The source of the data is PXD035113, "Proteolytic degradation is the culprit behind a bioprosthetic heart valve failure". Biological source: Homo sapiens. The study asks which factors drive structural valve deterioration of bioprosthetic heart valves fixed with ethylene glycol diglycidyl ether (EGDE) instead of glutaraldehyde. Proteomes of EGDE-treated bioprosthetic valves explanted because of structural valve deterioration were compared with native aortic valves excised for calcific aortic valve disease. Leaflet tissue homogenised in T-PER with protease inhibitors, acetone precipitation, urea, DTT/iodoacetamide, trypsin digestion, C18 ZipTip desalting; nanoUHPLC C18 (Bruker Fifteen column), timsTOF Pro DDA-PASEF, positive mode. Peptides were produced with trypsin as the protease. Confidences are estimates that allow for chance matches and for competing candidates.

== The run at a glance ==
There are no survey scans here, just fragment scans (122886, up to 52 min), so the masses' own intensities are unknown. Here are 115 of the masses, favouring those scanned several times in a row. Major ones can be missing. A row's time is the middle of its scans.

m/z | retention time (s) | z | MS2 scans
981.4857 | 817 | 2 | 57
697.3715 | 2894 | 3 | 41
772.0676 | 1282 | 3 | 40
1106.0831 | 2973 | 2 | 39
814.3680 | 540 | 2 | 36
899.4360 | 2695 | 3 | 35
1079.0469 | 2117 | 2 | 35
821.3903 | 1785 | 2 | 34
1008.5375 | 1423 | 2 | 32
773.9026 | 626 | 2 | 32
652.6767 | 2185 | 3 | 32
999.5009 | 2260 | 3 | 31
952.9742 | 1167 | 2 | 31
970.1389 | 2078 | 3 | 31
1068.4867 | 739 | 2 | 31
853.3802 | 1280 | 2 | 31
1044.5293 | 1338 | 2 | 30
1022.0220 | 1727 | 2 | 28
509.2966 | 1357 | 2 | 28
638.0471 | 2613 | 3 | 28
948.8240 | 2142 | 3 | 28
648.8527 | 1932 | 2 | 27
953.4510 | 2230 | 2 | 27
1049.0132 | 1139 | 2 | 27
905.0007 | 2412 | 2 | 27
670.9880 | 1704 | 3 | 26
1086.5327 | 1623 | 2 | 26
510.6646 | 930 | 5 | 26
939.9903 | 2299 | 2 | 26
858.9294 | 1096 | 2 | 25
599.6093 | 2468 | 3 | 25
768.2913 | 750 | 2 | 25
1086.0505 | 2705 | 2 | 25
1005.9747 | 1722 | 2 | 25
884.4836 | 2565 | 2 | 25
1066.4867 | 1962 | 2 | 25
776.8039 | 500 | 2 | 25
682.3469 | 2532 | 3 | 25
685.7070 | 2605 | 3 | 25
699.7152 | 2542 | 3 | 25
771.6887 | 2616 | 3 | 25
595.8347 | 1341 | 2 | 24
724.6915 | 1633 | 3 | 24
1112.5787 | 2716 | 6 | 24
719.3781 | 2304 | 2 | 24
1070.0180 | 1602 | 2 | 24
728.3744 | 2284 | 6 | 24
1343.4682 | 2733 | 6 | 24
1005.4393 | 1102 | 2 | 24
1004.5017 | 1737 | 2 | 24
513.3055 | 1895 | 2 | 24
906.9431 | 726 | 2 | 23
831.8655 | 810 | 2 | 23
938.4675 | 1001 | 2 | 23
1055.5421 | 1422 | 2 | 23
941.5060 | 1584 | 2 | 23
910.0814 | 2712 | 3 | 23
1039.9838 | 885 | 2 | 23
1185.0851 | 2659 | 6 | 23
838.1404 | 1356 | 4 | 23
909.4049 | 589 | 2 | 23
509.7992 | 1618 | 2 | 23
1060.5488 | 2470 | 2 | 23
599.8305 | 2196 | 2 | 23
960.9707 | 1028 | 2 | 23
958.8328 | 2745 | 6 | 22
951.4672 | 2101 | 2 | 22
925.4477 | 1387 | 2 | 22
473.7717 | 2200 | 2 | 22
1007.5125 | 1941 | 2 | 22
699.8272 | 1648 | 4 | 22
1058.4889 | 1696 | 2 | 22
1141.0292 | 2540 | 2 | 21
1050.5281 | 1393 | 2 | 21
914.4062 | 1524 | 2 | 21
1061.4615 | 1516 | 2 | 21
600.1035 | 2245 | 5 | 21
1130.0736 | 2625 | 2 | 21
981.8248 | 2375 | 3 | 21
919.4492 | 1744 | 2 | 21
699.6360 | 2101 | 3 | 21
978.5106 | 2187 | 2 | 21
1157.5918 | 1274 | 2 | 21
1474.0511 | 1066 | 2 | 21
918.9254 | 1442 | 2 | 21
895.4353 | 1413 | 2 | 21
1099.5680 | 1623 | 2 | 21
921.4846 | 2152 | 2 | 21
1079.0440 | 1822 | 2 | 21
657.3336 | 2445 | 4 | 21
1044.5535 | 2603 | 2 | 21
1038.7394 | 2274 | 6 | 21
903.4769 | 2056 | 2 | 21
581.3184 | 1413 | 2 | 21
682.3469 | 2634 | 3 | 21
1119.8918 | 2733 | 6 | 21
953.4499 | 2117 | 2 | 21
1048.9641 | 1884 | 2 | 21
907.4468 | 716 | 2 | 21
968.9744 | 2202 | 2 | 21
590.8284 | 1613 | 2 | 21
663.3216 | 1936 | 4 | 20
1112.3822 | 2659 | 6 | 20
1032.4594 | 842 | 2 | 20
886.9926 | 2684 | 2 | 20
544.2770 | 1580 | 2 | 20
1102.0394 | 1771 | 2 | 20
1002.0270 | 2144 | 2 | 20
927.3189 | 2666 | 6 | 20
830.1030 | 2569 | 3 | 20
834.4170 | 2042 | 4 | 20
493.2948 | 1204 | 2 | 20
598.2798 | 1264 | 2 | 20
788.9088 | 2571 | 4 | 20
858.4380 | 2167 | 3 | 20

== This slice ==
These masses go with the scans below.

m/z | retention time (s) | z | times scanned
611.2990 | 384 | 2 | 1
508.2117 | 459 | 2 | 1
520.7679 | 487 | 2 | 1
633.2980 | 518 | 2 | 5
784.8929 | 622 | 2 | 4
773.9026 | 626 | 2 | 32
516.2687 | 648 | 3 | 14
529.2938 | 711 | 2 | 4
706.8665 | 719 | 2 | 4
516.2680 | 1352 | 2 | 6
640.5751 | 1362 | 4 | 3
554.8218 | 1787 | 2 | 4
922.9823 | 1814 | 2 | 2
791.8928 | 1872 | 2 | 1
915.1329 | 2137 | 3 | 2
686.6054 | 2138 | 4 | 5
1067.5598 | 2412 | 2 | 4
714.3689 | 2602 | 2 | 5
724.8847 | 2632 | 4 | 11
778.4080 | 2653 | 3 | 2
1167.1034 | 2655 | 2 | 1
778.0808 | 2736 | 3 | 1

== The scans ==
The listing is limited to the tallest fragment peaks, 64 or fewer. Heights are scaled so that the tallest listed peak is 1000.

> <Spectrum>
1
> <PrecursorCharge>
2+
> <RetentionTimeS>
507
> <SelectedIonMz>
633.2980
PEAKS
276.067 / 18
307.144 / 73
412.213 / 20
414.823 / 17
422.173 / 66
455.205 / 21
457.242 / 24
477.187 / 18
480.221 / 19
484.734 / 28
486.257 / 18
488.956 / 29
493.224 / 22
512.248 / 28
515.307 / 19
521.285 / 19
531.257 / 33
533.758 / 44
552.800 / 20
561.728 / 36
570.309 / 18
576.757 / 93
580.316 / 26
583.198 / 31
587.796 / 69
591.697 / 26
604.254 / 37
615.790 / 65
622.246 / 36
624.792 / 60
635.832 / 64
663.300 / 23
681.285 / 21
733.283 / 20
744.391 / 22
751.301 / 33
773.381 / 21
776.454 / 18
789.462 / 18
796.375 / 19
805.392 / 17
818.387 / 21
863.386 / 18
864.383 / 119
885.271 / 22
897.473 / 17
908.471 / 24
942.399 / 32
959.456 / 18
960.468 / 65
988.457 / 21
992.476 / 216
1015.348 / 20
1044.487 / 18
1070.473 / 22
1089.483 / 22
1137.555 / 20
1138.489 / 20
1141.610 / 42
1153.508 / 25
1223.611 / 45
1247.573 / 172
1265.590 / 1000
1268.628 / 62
Top hit: LC(+57.02)KIEEADC(+57.02)K
P(correct): 0.99
Lower-ranked matches: -
Identified fragments: 307.144 = y2; 422.173 = y3; 622.246 = y5; 751.301 = y6; 864.383 = y7; 992.476 = y8; 576.757 = y9^2; 515.307 = b4; 773.381 = b6; 959.456 = b8; 733.283 = y6-H2O; 624.792 = precursor-NH3^2; 1265.590 = precursor

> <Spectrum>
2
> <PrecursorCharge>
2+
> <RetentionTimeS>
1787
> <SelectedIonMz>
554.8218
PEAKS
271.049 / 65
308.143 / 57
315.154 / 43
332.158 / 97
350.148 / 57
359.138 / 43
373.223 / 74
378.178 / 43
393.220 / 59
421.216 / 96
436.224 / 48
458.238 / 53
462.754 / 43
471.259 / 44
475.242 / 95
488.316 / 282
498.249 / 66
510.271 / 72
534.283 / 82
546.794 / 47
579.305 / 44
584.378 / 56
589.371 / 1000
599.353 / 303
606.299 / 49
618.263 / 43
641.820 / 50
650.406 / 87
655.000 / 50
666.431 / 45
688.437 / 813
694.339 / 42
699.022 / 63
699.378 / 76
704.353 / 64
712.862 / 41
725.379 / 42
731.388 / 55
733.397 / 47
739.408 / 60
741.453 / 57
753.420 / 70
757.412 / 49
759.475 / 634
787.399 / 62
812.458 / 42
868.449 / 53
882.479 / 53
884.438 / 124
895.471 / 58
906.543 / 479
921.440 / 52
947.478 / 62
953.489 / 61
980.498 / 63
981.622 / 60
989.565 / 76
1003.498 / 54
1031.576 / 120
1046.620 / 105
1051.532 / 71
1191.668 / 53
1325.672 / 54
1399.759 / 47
Top hit: TTFAVTSILR
P(correct): 0.99
Lower-ranked matches: -
Identified fragments: 488.316 = y4; 589.371 = y5; 688.437 = y6; 759.475 = y7; 906.543 = y8; 421.216 = b4; 741.453 = y7-H2O; 332.158 = b3-H2O

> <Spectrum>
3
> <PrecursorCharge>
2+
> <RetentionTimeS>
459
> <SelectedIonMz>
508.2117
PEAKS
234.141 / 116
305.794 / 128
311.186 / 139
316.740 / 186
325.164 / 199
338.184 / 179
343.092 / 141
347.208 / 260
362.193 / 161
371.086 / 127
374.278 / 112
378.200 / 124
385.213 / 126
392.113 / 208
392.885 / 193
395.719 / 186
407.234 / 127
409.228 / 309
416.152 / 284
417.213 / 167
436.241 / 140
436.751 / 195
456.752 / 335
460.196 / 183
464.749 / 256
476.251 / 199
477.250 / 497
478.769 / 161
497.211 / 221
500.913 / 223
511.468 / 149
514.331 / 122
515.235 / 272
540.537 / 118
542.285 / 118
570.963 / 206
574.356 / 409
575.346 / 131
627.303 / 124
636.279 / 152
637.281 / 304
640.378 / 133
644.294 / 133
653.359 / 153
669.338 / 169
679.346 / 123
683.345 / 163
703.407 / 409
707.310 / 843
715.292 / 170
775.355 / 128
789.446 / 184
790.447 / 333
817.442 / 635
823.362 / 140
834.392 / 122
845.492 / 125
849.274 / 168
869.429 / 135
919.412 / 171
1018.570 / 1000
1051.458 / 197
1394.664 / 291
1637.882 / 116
Top hit: NWDVGFDY
P(correct): 0.45
Lower-ranked matches: other - 0.55
Identified fragments: 715.292 = y6; 416.152 = b3; 515.235 = b4; 497.211 = b4-H2O

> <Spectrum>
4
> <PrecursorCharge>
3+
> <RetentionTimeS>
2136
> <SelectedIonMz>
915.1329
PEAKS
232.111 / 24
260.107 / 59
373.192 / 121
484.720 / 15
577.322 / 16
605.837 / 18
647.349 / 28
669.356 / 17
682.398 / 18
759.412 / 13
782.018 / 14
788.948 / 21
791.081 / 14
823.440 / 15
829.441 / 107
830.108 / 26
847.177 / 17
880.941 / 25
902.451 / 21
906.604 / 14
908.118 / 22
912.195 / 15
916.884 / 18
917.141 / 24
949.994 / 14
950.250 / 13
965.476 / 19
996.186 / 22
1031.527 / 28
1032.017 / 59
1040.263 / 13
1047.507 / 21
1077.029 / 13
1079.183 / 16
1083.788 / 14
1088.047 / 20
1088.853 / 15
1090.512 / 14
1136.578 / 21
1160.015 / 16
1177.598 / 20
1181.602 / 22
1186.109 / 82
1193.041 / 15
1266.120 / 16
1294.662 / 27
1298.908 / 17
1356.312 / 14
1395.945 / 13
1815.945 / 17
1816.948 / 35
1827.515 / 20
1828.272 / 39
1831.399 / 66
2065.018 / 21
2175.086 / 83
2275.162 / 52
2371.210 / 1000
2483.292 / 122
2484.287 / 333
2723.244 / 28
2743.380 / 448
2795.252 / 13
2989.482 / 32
Top hit: C(+57.02)VLPVLMDGIQSHPQKPFYTVGEK
P(correct): 0.90
Lower-ranked matches: -
Identified fragments: 647.349 = y11^2; 1815.945 = y16; 1031.527 = y18^2; 2175.086 = y19; 1088.047 = y19^2; 2371.210 = y21; 1186.109 = y21^2; 791.081 = y21^3; 2484.287 = y22; 260.107 = b2; 373.192 = b3; 682.398 = b6; 902.451 = b16^2; 1177.598 = y21-NH3^2; 232.111 = a2; 1816.948 = y16+i

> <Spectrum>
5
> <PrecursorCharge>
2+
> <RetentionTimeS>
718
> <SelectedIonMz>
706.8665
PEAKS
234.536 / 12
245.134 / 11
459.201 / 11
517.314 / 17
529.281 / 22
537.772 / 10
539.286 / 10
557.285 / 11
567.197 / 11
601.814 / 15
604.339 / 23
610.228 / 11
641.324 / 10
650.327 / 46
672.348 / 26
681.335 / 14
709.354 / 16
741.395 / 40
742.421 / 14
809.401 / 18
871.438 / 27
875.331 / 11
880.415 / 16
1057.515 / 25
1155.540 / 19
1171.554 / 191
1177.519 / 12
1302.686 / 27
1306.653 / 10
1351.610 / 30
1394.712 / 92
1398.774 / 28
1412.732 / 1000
Top hit: LKDWEHSQTLR
P(correct): 0.99
Lower-ranked matches: -
Identified fragments: 517.314 = y4; 604.339 = y5; 741.395 = y6; 1171.554 = y9; 650.327 = y10^2; 672.348 = b5; 809.401 = b6; 641.324 = y10-H2O^2; 1412.732 = precursor

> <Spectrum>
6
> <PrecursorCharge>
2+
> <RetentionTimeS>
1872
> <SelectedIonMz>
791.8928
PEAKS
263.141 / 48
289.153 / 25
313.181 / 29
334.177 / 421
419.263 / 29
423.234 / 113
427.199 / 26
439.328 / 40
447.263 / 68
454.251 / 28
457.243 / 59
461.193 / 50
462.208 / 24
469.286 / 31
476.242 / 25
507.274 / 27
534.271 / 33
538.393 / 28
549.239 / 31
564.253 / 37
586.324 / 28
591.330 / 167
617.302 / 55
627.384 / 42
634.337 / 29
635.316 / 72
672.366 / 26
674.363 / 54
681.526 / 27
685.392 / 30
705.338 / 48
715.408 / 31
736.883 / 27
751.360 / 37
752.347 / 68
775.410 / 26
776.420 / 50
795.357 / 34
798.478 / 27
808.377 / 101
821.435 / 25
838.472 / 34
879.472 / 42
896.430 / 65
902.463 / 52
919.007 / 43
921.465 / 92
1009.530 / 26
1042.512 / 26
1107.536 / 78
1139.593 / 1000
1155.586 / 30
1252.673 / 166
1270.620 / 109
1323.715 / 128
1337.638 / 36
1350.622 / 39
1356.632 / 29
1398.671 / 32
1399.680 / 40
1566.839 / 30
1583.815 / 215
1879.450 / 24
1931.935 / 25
Top hit: IAQYWLGC(+57.02)PAPGHL
P(correct): 0.99
Lower-ranked matches: -
Identified fragments: 423.234 = y4; 591.330 = y6; 751.360 = y7; 808.377 = y8; 921.465 = y9; 1107.536 = y10; 1270.620 = y11; 1398.671 = y12; 313.181 = b3; 476.242 = b4; 775.410 = b6; 1399.680 = y12+i

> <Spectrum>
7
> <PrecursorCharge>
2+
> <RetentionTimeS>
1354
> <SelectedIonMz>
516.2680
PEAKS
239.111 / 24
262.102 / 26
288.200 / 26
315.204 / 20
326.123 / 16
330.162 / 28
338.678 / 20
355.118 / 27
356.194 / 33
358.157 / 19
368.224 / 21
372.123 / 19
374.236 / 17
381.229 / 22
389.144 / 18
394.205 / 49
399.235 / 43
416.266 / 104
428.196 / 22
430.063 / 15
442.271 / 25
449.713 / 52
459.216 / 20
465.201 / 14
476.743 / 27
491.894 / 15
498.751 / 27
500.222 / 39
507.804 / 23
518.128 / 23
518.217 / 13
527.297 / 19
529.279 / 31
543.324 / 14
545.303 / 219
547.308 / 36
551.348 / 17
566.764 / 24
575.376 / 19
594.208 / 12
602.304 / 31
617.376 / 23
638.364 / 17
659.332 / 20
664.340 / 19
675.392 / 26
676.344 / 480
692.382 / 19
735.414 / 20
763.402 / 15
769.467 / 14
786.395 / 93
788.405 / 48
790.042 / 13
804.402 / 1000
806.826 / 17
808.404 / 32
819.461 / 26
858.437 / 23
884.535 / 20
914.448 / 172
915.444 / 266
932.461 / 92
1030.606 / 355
Top hit: VQQMEQLR
P(correct): 0.99
Lower-ranked matches: -
Identified fragments: 288.200 = y2; 416.266 = y3; 545.303 = y4; 676.344 = y5; 338.678 = y5^2; 804.402 = y6; 932.461 = y7; 356.194 = b3; 399.235 = y3-NH3; 527.297 = y4-H2O; 330.162 = y5-NH3^2; 786.395 = y6-H2O; 914.448 = y7-H2O; 915.444 = y7-NH3

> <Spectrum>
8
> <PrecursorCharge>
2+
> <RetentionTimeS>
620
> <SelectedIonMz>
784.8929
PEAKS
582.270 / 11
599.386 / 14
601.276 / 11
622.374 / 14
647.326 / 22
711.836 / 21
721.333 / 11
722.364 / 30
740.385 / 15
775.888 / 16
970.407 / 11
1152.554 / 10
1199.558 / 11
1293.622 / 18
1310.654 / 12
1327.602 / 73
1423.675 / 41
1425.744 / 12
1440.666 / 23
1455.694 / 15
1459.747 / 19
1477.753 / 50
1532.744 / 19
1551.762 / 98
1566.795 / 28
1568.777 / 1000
Top hit: LKEC(+57.02)C(+57.02)EKPLLEK with a sodium ion in place of a proton (+21.982 Da) (unlocalised)
P(correct): 0.40
Lower-ranked matches: other - 0.60
Identified fragments: 599.386 = y5; 1327.602 = y10; 1455.694 = y11; 970.407 = b7; 1293.622 = b10; 647.326 = b10^2; 711.836 = b11^2; 582.270 = b9-NH3^2; 775.888 = precursor-H2O^2; 1568.777 = precursor

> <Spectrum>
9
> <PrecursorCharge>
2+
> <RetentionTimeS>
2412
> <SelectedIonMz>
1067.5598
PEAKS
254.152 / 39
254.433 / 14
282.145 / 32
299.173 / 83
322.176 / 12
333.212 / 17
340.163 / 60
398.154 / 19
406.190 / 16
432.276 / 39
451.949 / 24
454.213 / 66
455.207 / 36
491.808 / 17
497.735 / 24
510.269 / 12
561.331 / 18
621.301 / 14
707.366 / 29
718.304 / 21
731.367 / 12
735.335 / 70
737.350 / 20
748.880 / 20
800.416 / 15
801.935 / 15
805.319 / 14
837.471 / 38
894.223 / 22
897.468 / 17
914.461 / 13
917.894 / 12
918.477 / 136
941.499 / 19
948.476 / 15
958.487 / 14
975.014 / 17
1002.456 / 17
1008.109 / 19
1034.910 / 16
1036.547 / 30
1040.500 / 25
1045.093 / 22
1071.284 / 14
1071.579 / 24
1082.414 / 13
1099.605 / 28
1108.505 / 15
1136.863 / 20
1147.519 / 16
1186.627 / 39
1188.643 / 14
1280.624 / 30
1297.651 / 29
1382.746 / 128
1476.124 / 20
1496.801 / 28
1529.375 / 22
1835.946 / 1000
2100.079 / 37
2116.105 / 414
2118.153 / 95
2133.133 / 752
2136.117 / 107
Top hit: (+57.02)-QLPGGQNPVSYVYLEVVSK
P(correct): 0.75
Lower-ranked matches: other - 0.25
Identified fragments: 333.212 = y3; 432.276 = y4; 561.331 = y5; 837.471 = y7; 1099.605 = y9; 1186.627 = y10; 1382.746 = y12; 1496.801 = y13; 1835.946 = y17; 918.477 = y17^2; 975.014 = y18^2; 299.173 = b2; 510.269 = b5; 948.476 = b9; 1297.651 = b12; 282.145 = b2-NH3; 621.301 = b6-NH3; 735.335 = b7-NH3; 1280.624 = b12-NH3; 340.163 = internal QNP

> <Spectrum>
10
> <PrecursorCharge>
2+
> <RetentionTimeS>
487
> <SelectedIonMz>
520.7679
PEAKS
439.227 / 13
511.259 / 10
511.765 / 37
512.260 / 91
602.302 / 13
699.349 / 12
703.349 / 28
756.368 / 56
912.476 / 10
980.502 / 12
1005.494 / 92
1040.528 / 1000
Top hit: QRGPYTYR
P(correct): 0.99
Lower-ranked matches: -
Identified fragments: 439.227 = y3; 699.349 = y5; 756.368 = y6; 912.476 = y7; 602.302 = b5; 703.349 = b6; 511.765 = precursor-H2O^2; 512.260 = precursor-NH3^2; 1040.528 = precursor

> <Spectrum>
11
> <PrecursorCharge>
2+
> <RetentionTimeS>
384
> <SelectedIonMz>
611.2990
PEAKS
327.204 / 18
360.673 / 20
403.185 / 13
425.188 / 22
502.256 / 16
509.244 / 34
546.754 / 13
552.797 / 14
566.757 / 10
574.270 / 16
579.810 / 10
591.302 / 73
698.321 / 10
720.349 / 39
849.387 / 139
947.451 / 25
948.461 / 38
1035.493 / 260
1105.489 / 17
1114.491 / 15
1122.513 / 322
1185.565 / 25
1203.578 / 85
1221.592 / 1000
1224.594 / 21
Top hit: VSSVEEC(+57.02)QKR
P(correct): 0.99
Lower-ranked matches: -
Identified fragments: 591.302 = y4; 720.349 = y5; 360.673 = y5^2; 849.387 = y6; 948.461 = y7; 1035.493 = y8; 1122.513 = y9; 502.256 = b5; 574.270 = y4-NH3; 509.244 = y8-H2O^2; 1105.489 = y9-NH3; 1221.592 = precursor; 403.185 = internal SSVE

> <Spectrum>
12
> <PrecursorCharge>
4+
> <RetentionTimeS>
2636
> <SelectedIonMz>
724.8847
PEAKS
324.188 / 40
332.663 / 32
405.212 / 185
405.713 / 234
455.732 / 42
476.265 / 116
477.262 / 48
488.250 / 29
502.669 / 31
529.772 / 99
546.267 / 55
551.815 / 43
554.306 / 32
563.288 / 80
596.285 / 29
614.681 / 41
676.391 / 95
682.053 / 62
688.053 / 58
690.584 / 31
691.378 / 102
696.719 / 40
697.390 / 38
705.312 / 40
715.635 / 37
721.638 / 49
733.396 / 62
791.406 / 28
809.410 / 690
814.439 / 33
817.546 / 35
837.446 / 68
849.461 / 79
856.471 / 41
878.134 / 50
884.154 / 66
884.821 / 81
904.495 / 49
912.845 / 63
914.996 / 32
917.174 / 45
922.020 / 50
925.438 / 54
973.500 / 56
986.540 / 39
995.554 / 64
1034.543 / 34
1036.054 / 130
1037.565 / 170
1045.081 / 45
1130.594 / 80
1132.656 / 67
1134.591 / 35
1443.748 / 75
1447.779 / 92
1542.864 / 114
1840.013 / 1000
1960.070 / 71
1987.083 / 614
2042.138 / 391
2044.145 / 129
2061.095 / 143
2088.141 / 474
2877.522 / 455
Top hit: unassigned

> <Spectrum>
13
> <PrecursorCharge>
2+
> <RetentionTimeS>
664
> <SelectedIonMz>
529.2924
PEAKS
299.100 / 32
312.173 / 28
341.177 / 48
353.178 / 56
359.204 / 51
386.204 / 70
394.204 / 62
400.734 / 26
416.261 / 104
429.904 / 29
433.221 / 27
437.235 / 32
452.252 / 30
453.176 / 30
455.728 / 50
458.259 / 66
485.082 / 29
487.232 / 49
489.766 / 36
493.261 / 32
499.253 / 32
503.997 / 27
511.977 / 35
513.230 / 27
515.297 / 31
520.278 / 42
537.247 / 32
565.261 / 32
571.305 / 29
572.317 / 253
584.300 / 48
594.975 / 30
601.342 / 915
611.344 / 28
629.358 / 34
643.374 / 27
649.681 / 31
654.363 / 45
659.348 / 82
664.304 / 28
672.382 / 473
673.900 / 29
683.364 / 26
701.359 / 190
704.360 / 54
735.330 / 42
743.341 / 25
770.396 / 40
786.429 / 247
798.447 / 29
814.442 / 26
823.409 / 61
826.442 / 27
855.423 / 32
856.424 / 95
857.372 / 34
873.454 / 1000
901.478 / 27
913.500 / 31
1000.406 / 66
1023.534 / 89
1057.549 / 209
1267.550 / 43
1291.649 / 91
Top hit: ALSNAANLQR
P(correct): 0.99
Lower-ranked matches: -
Identified fragments: 416.261 = y3; 601.342 = y5; 672.382 = y6; 786.429 = y7; 873.454 = y8; 437.235 = y8^2; 386.204 = b4; 856.424 = y8-NH3; 520.278 = precursor-H2O^2

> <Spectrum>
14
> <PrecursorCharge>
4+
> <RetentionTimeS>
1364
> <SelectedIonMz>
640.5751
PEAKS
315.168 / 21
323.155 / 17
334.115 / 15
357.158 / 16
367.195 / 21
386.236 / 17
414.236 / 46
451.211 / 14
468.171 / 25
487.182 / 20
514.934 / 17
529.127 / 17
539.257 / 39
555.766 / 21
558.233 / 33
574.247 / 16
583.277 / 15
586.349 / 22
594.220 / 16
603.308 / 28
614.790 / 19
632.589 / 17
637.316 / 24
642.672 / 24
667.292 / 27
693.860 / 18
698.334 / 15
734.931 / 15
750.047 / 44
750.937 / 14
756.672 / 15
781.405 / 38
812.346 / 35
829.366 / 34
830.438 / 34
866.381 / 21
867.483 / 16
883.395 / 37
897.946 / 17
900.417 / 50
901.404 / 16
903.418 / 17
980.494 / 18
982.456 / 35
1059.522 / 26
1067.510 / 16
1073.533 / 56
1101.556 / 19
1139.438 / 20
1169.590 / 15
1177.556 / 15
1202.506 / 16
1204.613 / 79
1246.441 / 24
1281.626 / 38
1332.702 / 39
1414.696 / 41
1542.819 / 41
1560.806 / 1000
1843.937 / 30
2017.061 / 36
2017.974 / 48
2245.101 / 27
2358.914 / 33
Top hit: LSNVEGDNAVPMQHNNRPTQPLK
P(correct): 0.90
Lower-ranked matches: -
Identified fragments: 586.349 = y5; 1332.702 = y11; 1560.806 = y13; 830.438 = y14^2; 980.494 = y17^2; 1073.533 = y19^2; 2245.101 = y20; 315.168 = b3; 414.236 = b4; 829.366 = b8; 900.417 = b9; 1542.819 = y13-H2O; 583.277 = b6-NH3; 812.346 = b8-NH3; 883.395 = b9-NH3; 982.456 = b10-NH3; 357.158 = internal PMQ

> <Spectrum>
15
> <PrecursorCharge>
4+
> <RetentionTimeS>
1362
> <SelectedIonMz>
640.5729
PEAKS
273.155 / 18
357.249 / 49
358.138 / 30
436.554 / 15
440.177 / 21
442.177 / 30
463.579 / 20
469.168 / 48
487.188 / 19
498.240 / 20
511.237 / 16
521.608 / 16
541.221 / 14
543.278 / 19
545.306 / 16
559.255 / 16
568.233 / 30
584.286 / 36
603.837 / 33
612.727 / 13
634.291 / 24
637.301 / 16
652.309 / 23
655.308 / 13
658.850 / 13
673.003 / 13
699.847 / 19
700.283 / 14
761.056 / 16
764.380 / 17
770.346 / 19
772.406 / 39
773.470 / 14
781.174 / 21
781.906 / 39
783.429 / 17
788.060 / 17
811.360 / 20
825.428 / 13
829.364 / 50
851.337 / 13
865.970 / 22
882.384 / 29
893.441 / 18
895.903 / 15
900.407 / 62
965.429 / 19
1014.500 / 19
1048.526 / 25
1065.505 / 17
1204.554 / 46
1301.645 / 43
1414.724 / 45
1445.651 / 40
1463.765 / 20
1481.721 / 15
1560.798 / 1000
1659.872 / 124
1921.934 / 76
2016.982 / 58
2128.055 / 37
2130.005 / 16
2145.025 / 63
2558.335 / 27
The same precursor as scan 14 and at about the same time. Shared peaks include that scan's b8, b9 and y13.
Top hit: LSNVEGDNAVPMQHNNRPTQPLK
P(correct): 0.90
Lower-ranked matches: -
Identified fragments: 357.249 = y3; 1463.765 = y12; 1560.798 = y13; 1659.872 = y14; 865.970 = y15^2; 2016.982 = y18; 673.003 = y18^3; 543.278 = b5; 829.364 = b8; 900.407 = b9; 772.406 = y13-NH3^2; 2128.055 = y19-H2O; 811.360 = b8-H2O; 882.384 = b9-H2O; 358.138 = internal GDNA

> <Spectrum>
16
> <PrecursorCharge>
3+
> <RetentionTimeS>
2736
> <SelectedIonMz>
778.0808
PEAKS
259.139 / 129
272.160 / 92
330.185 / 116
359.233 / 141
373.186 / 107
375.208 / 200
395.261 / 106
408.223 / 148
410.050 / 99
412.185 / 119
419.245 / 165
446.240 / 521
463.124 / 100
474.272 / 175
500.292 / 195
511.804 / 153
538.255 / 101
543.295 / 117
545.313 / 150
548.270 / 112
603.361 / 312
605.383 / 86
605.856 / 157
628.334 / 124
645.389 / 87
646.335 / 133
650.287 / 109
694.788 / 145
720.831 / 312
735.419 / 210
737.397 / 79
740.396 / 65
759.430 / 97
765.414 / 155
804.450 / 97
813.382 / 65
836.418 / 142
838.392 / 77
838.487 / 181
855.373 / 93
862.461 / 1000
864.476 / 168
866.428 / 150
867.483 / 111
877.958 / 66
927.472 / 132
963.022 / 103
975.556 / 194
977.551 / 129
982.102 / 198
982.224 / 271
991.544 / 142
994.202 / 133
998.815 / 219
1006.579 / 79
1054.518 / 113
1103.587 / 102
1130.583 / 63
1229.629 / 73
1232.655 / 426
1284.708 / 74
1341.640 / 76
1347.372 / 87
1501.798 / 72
Top hit: GFVAAVVNGSAQGAQIGAMLMAIR
P(correct): 0.90
Lower-ranked matches: -
Identified fragments: 359.233 = y3; 603.361 = y5; 862.461 = y8; 975.556 = y9; 1103.587 = y10; 375.208 = b4; 446.240 = b5; 545.313 = b6; 1229.629 = b14; 836.418 = y17-NH3^2; 740.396 = b8-H2O

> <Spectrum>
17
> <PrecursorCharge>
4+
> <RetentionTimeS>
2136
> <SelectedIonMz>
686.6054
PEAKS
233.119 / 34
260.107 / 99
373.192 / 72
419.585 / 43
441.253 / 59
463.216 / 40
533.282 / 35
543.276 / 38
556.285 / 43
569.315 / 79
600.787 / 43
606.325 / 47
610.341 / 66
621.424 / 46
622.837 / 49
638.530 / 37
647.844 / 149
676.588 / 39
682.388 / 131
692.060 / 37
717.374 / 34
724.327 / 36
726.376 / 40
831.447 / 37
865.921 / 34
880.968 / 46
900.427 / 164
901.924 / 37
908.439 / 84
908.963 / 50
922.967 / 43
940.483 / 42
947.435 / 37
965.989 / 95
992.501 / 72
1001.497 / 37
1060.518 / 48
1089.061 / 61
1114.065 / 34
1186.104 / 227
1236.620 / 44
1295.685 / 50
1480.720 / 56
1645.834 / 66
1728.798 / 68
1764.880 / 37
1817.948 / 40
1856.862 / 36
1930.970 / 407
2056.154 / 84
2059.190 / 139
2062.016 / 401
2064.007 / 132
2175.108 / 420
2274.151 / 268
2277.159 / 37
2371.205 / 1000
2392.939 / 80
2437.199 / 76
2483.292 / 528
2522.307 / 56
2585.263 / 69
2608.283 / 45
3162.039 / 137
The same neutral mass as scan 4, in a different charge state and at about the same time. The peaks in common include scan 4's b2, b3, b6, y19, y21 and y21^2.
Top hit: C(+57.02)VLPVLMDGIQSHPQKPFYTVGEK
P(correct): 0.90
Lower-ranked matches: -
Identified fragments: 940.483 = y8; 1645.834 = y14; 1930.970 = y17; 965.989 = y17^2; 2062.016 = y18; 2175.108 = y19; 2274.151 = y20; 2371.205 = y21; 1186.104 = y21^2; 260.107 = b2; 373.192 = b3; 569.315 = b5; 682.388 = b6; 441.253 = internal PVLM; 556.285 = internal PVLMD

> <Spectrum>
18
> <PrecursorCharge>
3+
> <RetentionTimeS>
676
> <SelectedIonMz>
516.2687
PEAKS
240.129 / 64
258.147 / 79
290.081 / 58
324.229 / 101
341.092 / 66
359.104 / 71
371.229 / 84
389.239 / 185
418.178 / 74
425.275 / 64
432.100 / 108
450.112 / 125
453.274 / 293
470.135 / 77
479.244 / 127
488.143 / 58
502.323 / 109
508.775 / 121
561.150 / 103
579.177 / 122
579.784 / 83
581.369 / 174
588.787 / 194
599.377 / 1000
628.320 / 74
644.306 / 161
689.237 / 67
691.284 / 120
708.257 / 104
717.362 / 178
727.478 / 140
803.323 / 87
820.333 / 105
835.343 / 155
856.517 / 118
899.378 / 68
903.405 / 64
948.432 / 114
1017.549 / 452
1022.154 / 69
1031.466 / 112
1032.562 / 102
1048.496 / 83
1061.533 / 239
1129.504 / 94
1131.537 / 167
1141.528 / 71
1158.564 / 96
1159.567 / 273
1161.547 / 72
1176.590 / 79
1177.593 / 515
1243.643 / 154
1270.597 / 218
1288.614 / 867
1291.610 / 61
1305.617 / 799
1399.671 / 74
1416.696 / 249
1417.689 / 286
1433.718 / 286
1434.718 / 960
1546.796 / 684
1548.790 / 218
Top hit: LKEC(+57.02)C(+57.02)EKPLLEK
P(correct): 0.99
Lower-ranked matches: -
Identified fragments: 389.239 = y3; 502.323 = y4; 599.377 = y5; 727.478 = y6; 856.517 = y7; 508.775 = y8^2; 1176.590 = y9; 588.787 = y9^2; 1305.617 = y10; 1433.718 = y11; 717.362 = y11^2; 371.229 = b3; 691.284 = b5; 820.333 = b6; 948.432 = b7; 1158.564 = b9; 579.784 = b9^2; 258.147 = y2-H2O; 581.369 = y5-H2O; 1159.567 = y9-NH3; 644.306 = y10-H2O^2; 1416.696 = y11-NH3; 1141.528 = b9-NH3; 1546.796 = precursor; 290.081 = internal EC(+57.02); 324.229 = internal PLL; 418.178 = internal KEC(+57.02); 432.100 = internal EC(+57.02)C(+57.02)-H2O; 450.112 = internal EC(+57.02)C(+57.02); 453.274 = internal PLLE; 1417.689 = y11-NH3+i

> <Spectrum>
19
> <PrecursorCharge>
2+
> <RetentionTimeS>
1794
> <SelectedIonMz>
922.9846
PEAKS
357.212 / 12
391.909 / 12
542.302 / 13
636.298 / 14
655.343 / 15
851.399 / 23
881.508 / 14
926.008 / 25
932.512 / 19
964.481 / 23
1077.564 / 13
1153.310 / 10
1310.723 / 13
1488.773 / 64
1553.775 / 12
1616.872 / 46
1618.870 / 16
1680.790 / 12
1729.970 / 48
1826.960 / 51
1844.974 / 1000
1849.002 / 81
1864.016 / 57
Top hit: DLKPSNLLLNTTC(+57.02)DLK
P(correct): 0.65
Lower-ranked matches: DLKPSNLLINTTC(+57.02)DLK - 0.25
Identified fragments (best match): 636.298 = y5; 851.399 = y7; 964.481 = y8; 1077.564 = y9; 1488.773 = y13; 1616.872 = y14; 1729.970 = y15; 357.212 = b3; 655.343 = b6; 881.508 = b8; 1310.723 = b12; 1844.974 = precursor

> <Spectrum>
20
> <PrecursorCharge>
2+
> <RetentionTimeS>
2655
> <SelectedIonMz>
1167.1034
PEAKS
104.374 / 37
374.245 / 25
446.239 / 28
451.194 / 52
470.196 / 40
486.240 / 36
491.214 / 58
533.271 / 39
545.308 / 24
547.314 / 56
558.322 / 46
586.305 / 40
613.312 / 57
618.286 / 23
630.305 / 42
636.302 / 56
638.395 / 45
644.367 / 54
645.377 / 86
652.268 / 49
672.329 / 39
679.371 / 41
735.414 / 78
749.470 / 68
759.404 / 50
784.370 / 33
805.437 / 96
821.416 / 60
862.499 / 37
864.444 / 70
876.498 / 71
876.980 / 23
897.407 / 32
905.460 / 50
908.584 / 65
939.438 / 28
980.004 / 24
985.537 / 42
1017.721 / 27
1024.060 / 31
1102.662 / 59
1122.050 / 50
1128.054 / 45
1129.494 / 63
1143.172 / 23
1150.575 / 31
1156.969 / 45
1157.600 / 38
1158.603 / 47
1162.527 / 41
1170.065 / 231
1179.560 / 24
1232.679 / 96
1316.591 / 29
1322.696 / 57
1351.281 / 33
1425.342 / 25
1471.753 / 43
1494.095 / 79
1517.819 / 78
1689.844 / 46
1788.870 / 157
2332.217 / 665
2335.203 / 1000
Top hit: GFVAAVVN(+0.98)GSAQGAQIGAMLMAIR
P(correct): 0.50
Lower-ranked matches: other - 0.50
Identified fragments: 805.437 = y7; 1689.844 = y17; 980.004 = y20^2; 446.239 = b5; 545.308 = b6; 644.367 = b7; 759.404 = b8; 1471.753 = b16; 1157.600 = y11-NH3; 1158.603 = precursor-NH3^2

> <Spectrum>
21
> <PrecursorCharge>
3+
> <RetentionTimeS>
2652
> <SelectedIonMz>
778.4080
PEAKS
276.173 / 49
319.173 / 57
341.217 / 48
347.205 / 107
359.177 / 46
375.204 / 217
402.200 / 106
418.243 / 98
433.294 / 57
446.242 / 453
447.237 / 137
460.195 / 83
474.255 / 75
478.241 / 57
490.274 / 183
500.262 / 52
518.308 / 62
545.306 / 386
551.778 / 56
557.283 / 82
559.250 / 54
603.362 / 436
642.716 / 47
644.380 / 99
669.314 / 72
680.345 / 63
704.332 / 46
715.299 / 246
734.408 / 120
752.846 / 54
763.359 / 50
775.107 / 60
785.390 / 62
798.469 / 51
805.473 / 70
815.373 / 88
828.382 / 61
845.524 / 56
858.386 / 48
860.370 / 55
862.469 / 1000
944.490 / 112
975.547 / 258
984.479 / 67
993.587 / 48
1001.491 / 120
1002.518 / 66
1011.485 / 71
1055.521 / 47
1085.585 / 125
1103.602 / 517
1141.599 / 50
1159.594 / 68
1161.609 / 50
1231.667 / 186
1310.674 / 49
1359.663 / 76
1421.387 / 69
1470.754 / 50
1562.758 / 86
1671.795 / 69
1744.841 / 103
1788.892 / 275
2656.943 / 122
Against scan 16, this peptide measures about 0.98 Da heavier. The peaks in common include scan 16's b4, b5, b6, y5, y8, y9 and y10.
Top hit: GFVAAVVN(+0.98)GSAQGAQIGAMLMAIR
P(correct): 0.85
Lower-ranked matches: GFVAAVVNGSAQ(+0.98)GAQIGAMLMAIR - 0.05
Identified fragments (best match): 490.274 = y4; 603.362 = y5; 734.408 = y6; 862.469 = y8; 975.547 = y9; 1103.602 = y10; 1231.667 = y12; 1788.892 = y18; 944.490 = y19^2; 375.204 = b4; 446.242 = b5; 545.306 = b6; 644.380 = b7; 1159.594 = b13; 276.173 = a3; 347.205 = a4; 418.243 = a5; 341.217 = internal VAAV

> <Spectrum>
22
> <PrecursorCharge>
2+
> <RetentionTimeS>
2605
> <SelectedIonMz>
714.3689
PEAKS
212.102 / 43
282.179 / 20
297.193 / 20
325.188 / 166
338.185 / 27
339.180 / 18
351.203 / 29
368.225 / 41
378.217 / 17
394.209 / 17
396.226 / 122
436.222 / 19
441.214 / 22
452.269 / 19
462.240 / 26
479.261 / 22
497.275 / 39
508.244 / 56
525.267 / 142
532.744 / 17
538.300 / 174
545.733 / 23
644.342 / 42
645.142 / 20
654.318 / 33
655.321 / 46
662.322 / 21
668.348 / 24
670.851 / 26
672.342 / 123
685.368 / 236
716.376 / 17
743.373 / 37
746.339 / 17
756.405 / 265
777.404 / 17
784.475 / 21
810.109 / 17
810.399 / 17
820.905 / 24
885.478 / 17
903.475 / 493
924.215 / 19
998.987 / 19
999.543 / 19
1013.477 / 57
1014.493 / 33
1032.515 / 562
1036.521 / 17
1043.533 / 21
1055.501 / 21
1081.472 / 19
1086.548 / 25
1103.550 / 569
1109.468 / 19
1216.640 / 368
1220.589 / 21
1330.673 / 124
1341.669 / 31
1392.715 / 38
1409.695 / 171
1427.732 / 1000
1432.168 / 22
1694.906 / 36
Top hit: PNLAEFAFSLYR
P(correct): 0.99
Lower-ranked matches: -
Identified fragments: 338.185 = y2; 538.300 = y4; 685.368 = y5; 756.405 = y6; 903.475 = y7; 1032.515 = y8; 1103.550 = y9; 1216.640 = y10; 1330.673 = y11; 212.102 = b2; 325.188 = b3; 396.226 = b4; 525.267 = b5; 672.342 = b6; 743.373 = b7; 668.348 = y5-NH3; 378.217 = b4-H2O; 508.244 = b5-NH3; 297.193 = a3; 497.275 = a5; 644.342 = a6; 1427.732 = precursor

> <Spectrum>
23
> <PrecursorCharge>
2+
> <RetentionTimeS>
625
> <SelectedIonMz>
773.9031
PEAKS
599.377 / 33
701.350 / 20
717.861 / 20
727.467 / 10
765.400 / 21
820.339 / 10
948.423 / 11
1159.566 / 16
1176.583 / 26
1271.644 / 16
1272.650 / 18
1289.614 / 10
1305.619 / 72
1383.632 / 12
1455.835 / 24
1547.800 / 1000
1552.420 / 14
The same neutral mass as scan 18, at another charge. The peaks in common include that scan's b6, b7, y5, y6, y9 and y10.
Top hit: LKEC(+57.02)C(+57.02)EKPLLEK
P(correct): 0.90
Lower-ranked matches: -
Identified fragments: 599.377 = y5; 727.467 = y6; 1176.583 = y9; 1305.619 = y10; 820.339 = b6; 948.423 = b7; 1271.644 = b10; 1159.566 = y9-NH3; 765.400 = precursor-NH3^2; 1272.650 = b10+i

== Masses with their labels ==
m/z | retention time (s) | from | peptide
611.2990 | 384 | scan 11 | VSSVEEC(+57.02)QKR
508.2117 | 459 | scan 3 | NWDVGFDY (only a guess)
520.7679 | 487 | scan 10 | QRGPYTYR
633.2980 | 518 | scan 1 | LC(+57.02)KIEEADC(+57.02)K
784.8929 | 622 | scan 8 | LKEC(+57.02)C(+57.02)EKPLLEK, carrying a sodium ion in place of a proton (+21.982 Da) at an undetermined site (only a guess)
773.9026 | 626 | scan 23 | LKEC(+57.02)C(+57.02)EKPLLEK
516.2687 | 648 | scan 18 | LKEC(+57.02)C(+57.02)EKPLLEK
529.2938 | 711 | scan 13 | ALSNAANLQR
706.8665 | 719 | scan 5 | LKDWEHSQTLR
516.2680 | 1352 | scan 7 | VQQMEQLR
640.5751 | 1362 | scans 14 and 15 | LSNVEGDNAVPMQHNNRPTQPLK
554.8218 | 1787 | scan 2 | TTFAVTSILR
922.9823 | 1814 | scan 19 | DLKPSNLLLNTTC(+57.02)DLK (I or L uncertain)
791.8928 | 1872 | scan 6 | IAQYWLGC(+57.02)PAPGHL
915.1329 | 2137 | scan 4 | C(+57.02)VLPVLMDGIQSHPQKPFYTVGEK
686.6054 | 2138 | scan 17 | C(+57.02)VLPVLMDGIQSHPQKPFYTVGEK
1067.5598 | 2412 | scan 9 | (+57.02)-QLPGGQNPVSYVYLEVVSK (uncertain)
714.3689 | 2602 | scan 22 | PNLAEFAFSLYR
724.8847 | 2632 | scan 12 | unlabelled
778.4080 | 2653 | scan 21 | GFVAAVVN(+0.98)GSAQGAQIGAMLMAIR (site uncertain)
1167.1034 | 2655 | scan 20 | GFVAAVVN(+0.98)GSAQGAQIGAMLMAIR (only a guess)
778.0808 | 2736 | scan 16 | GFVAAVVNGSAQGAQIGAMLMAIR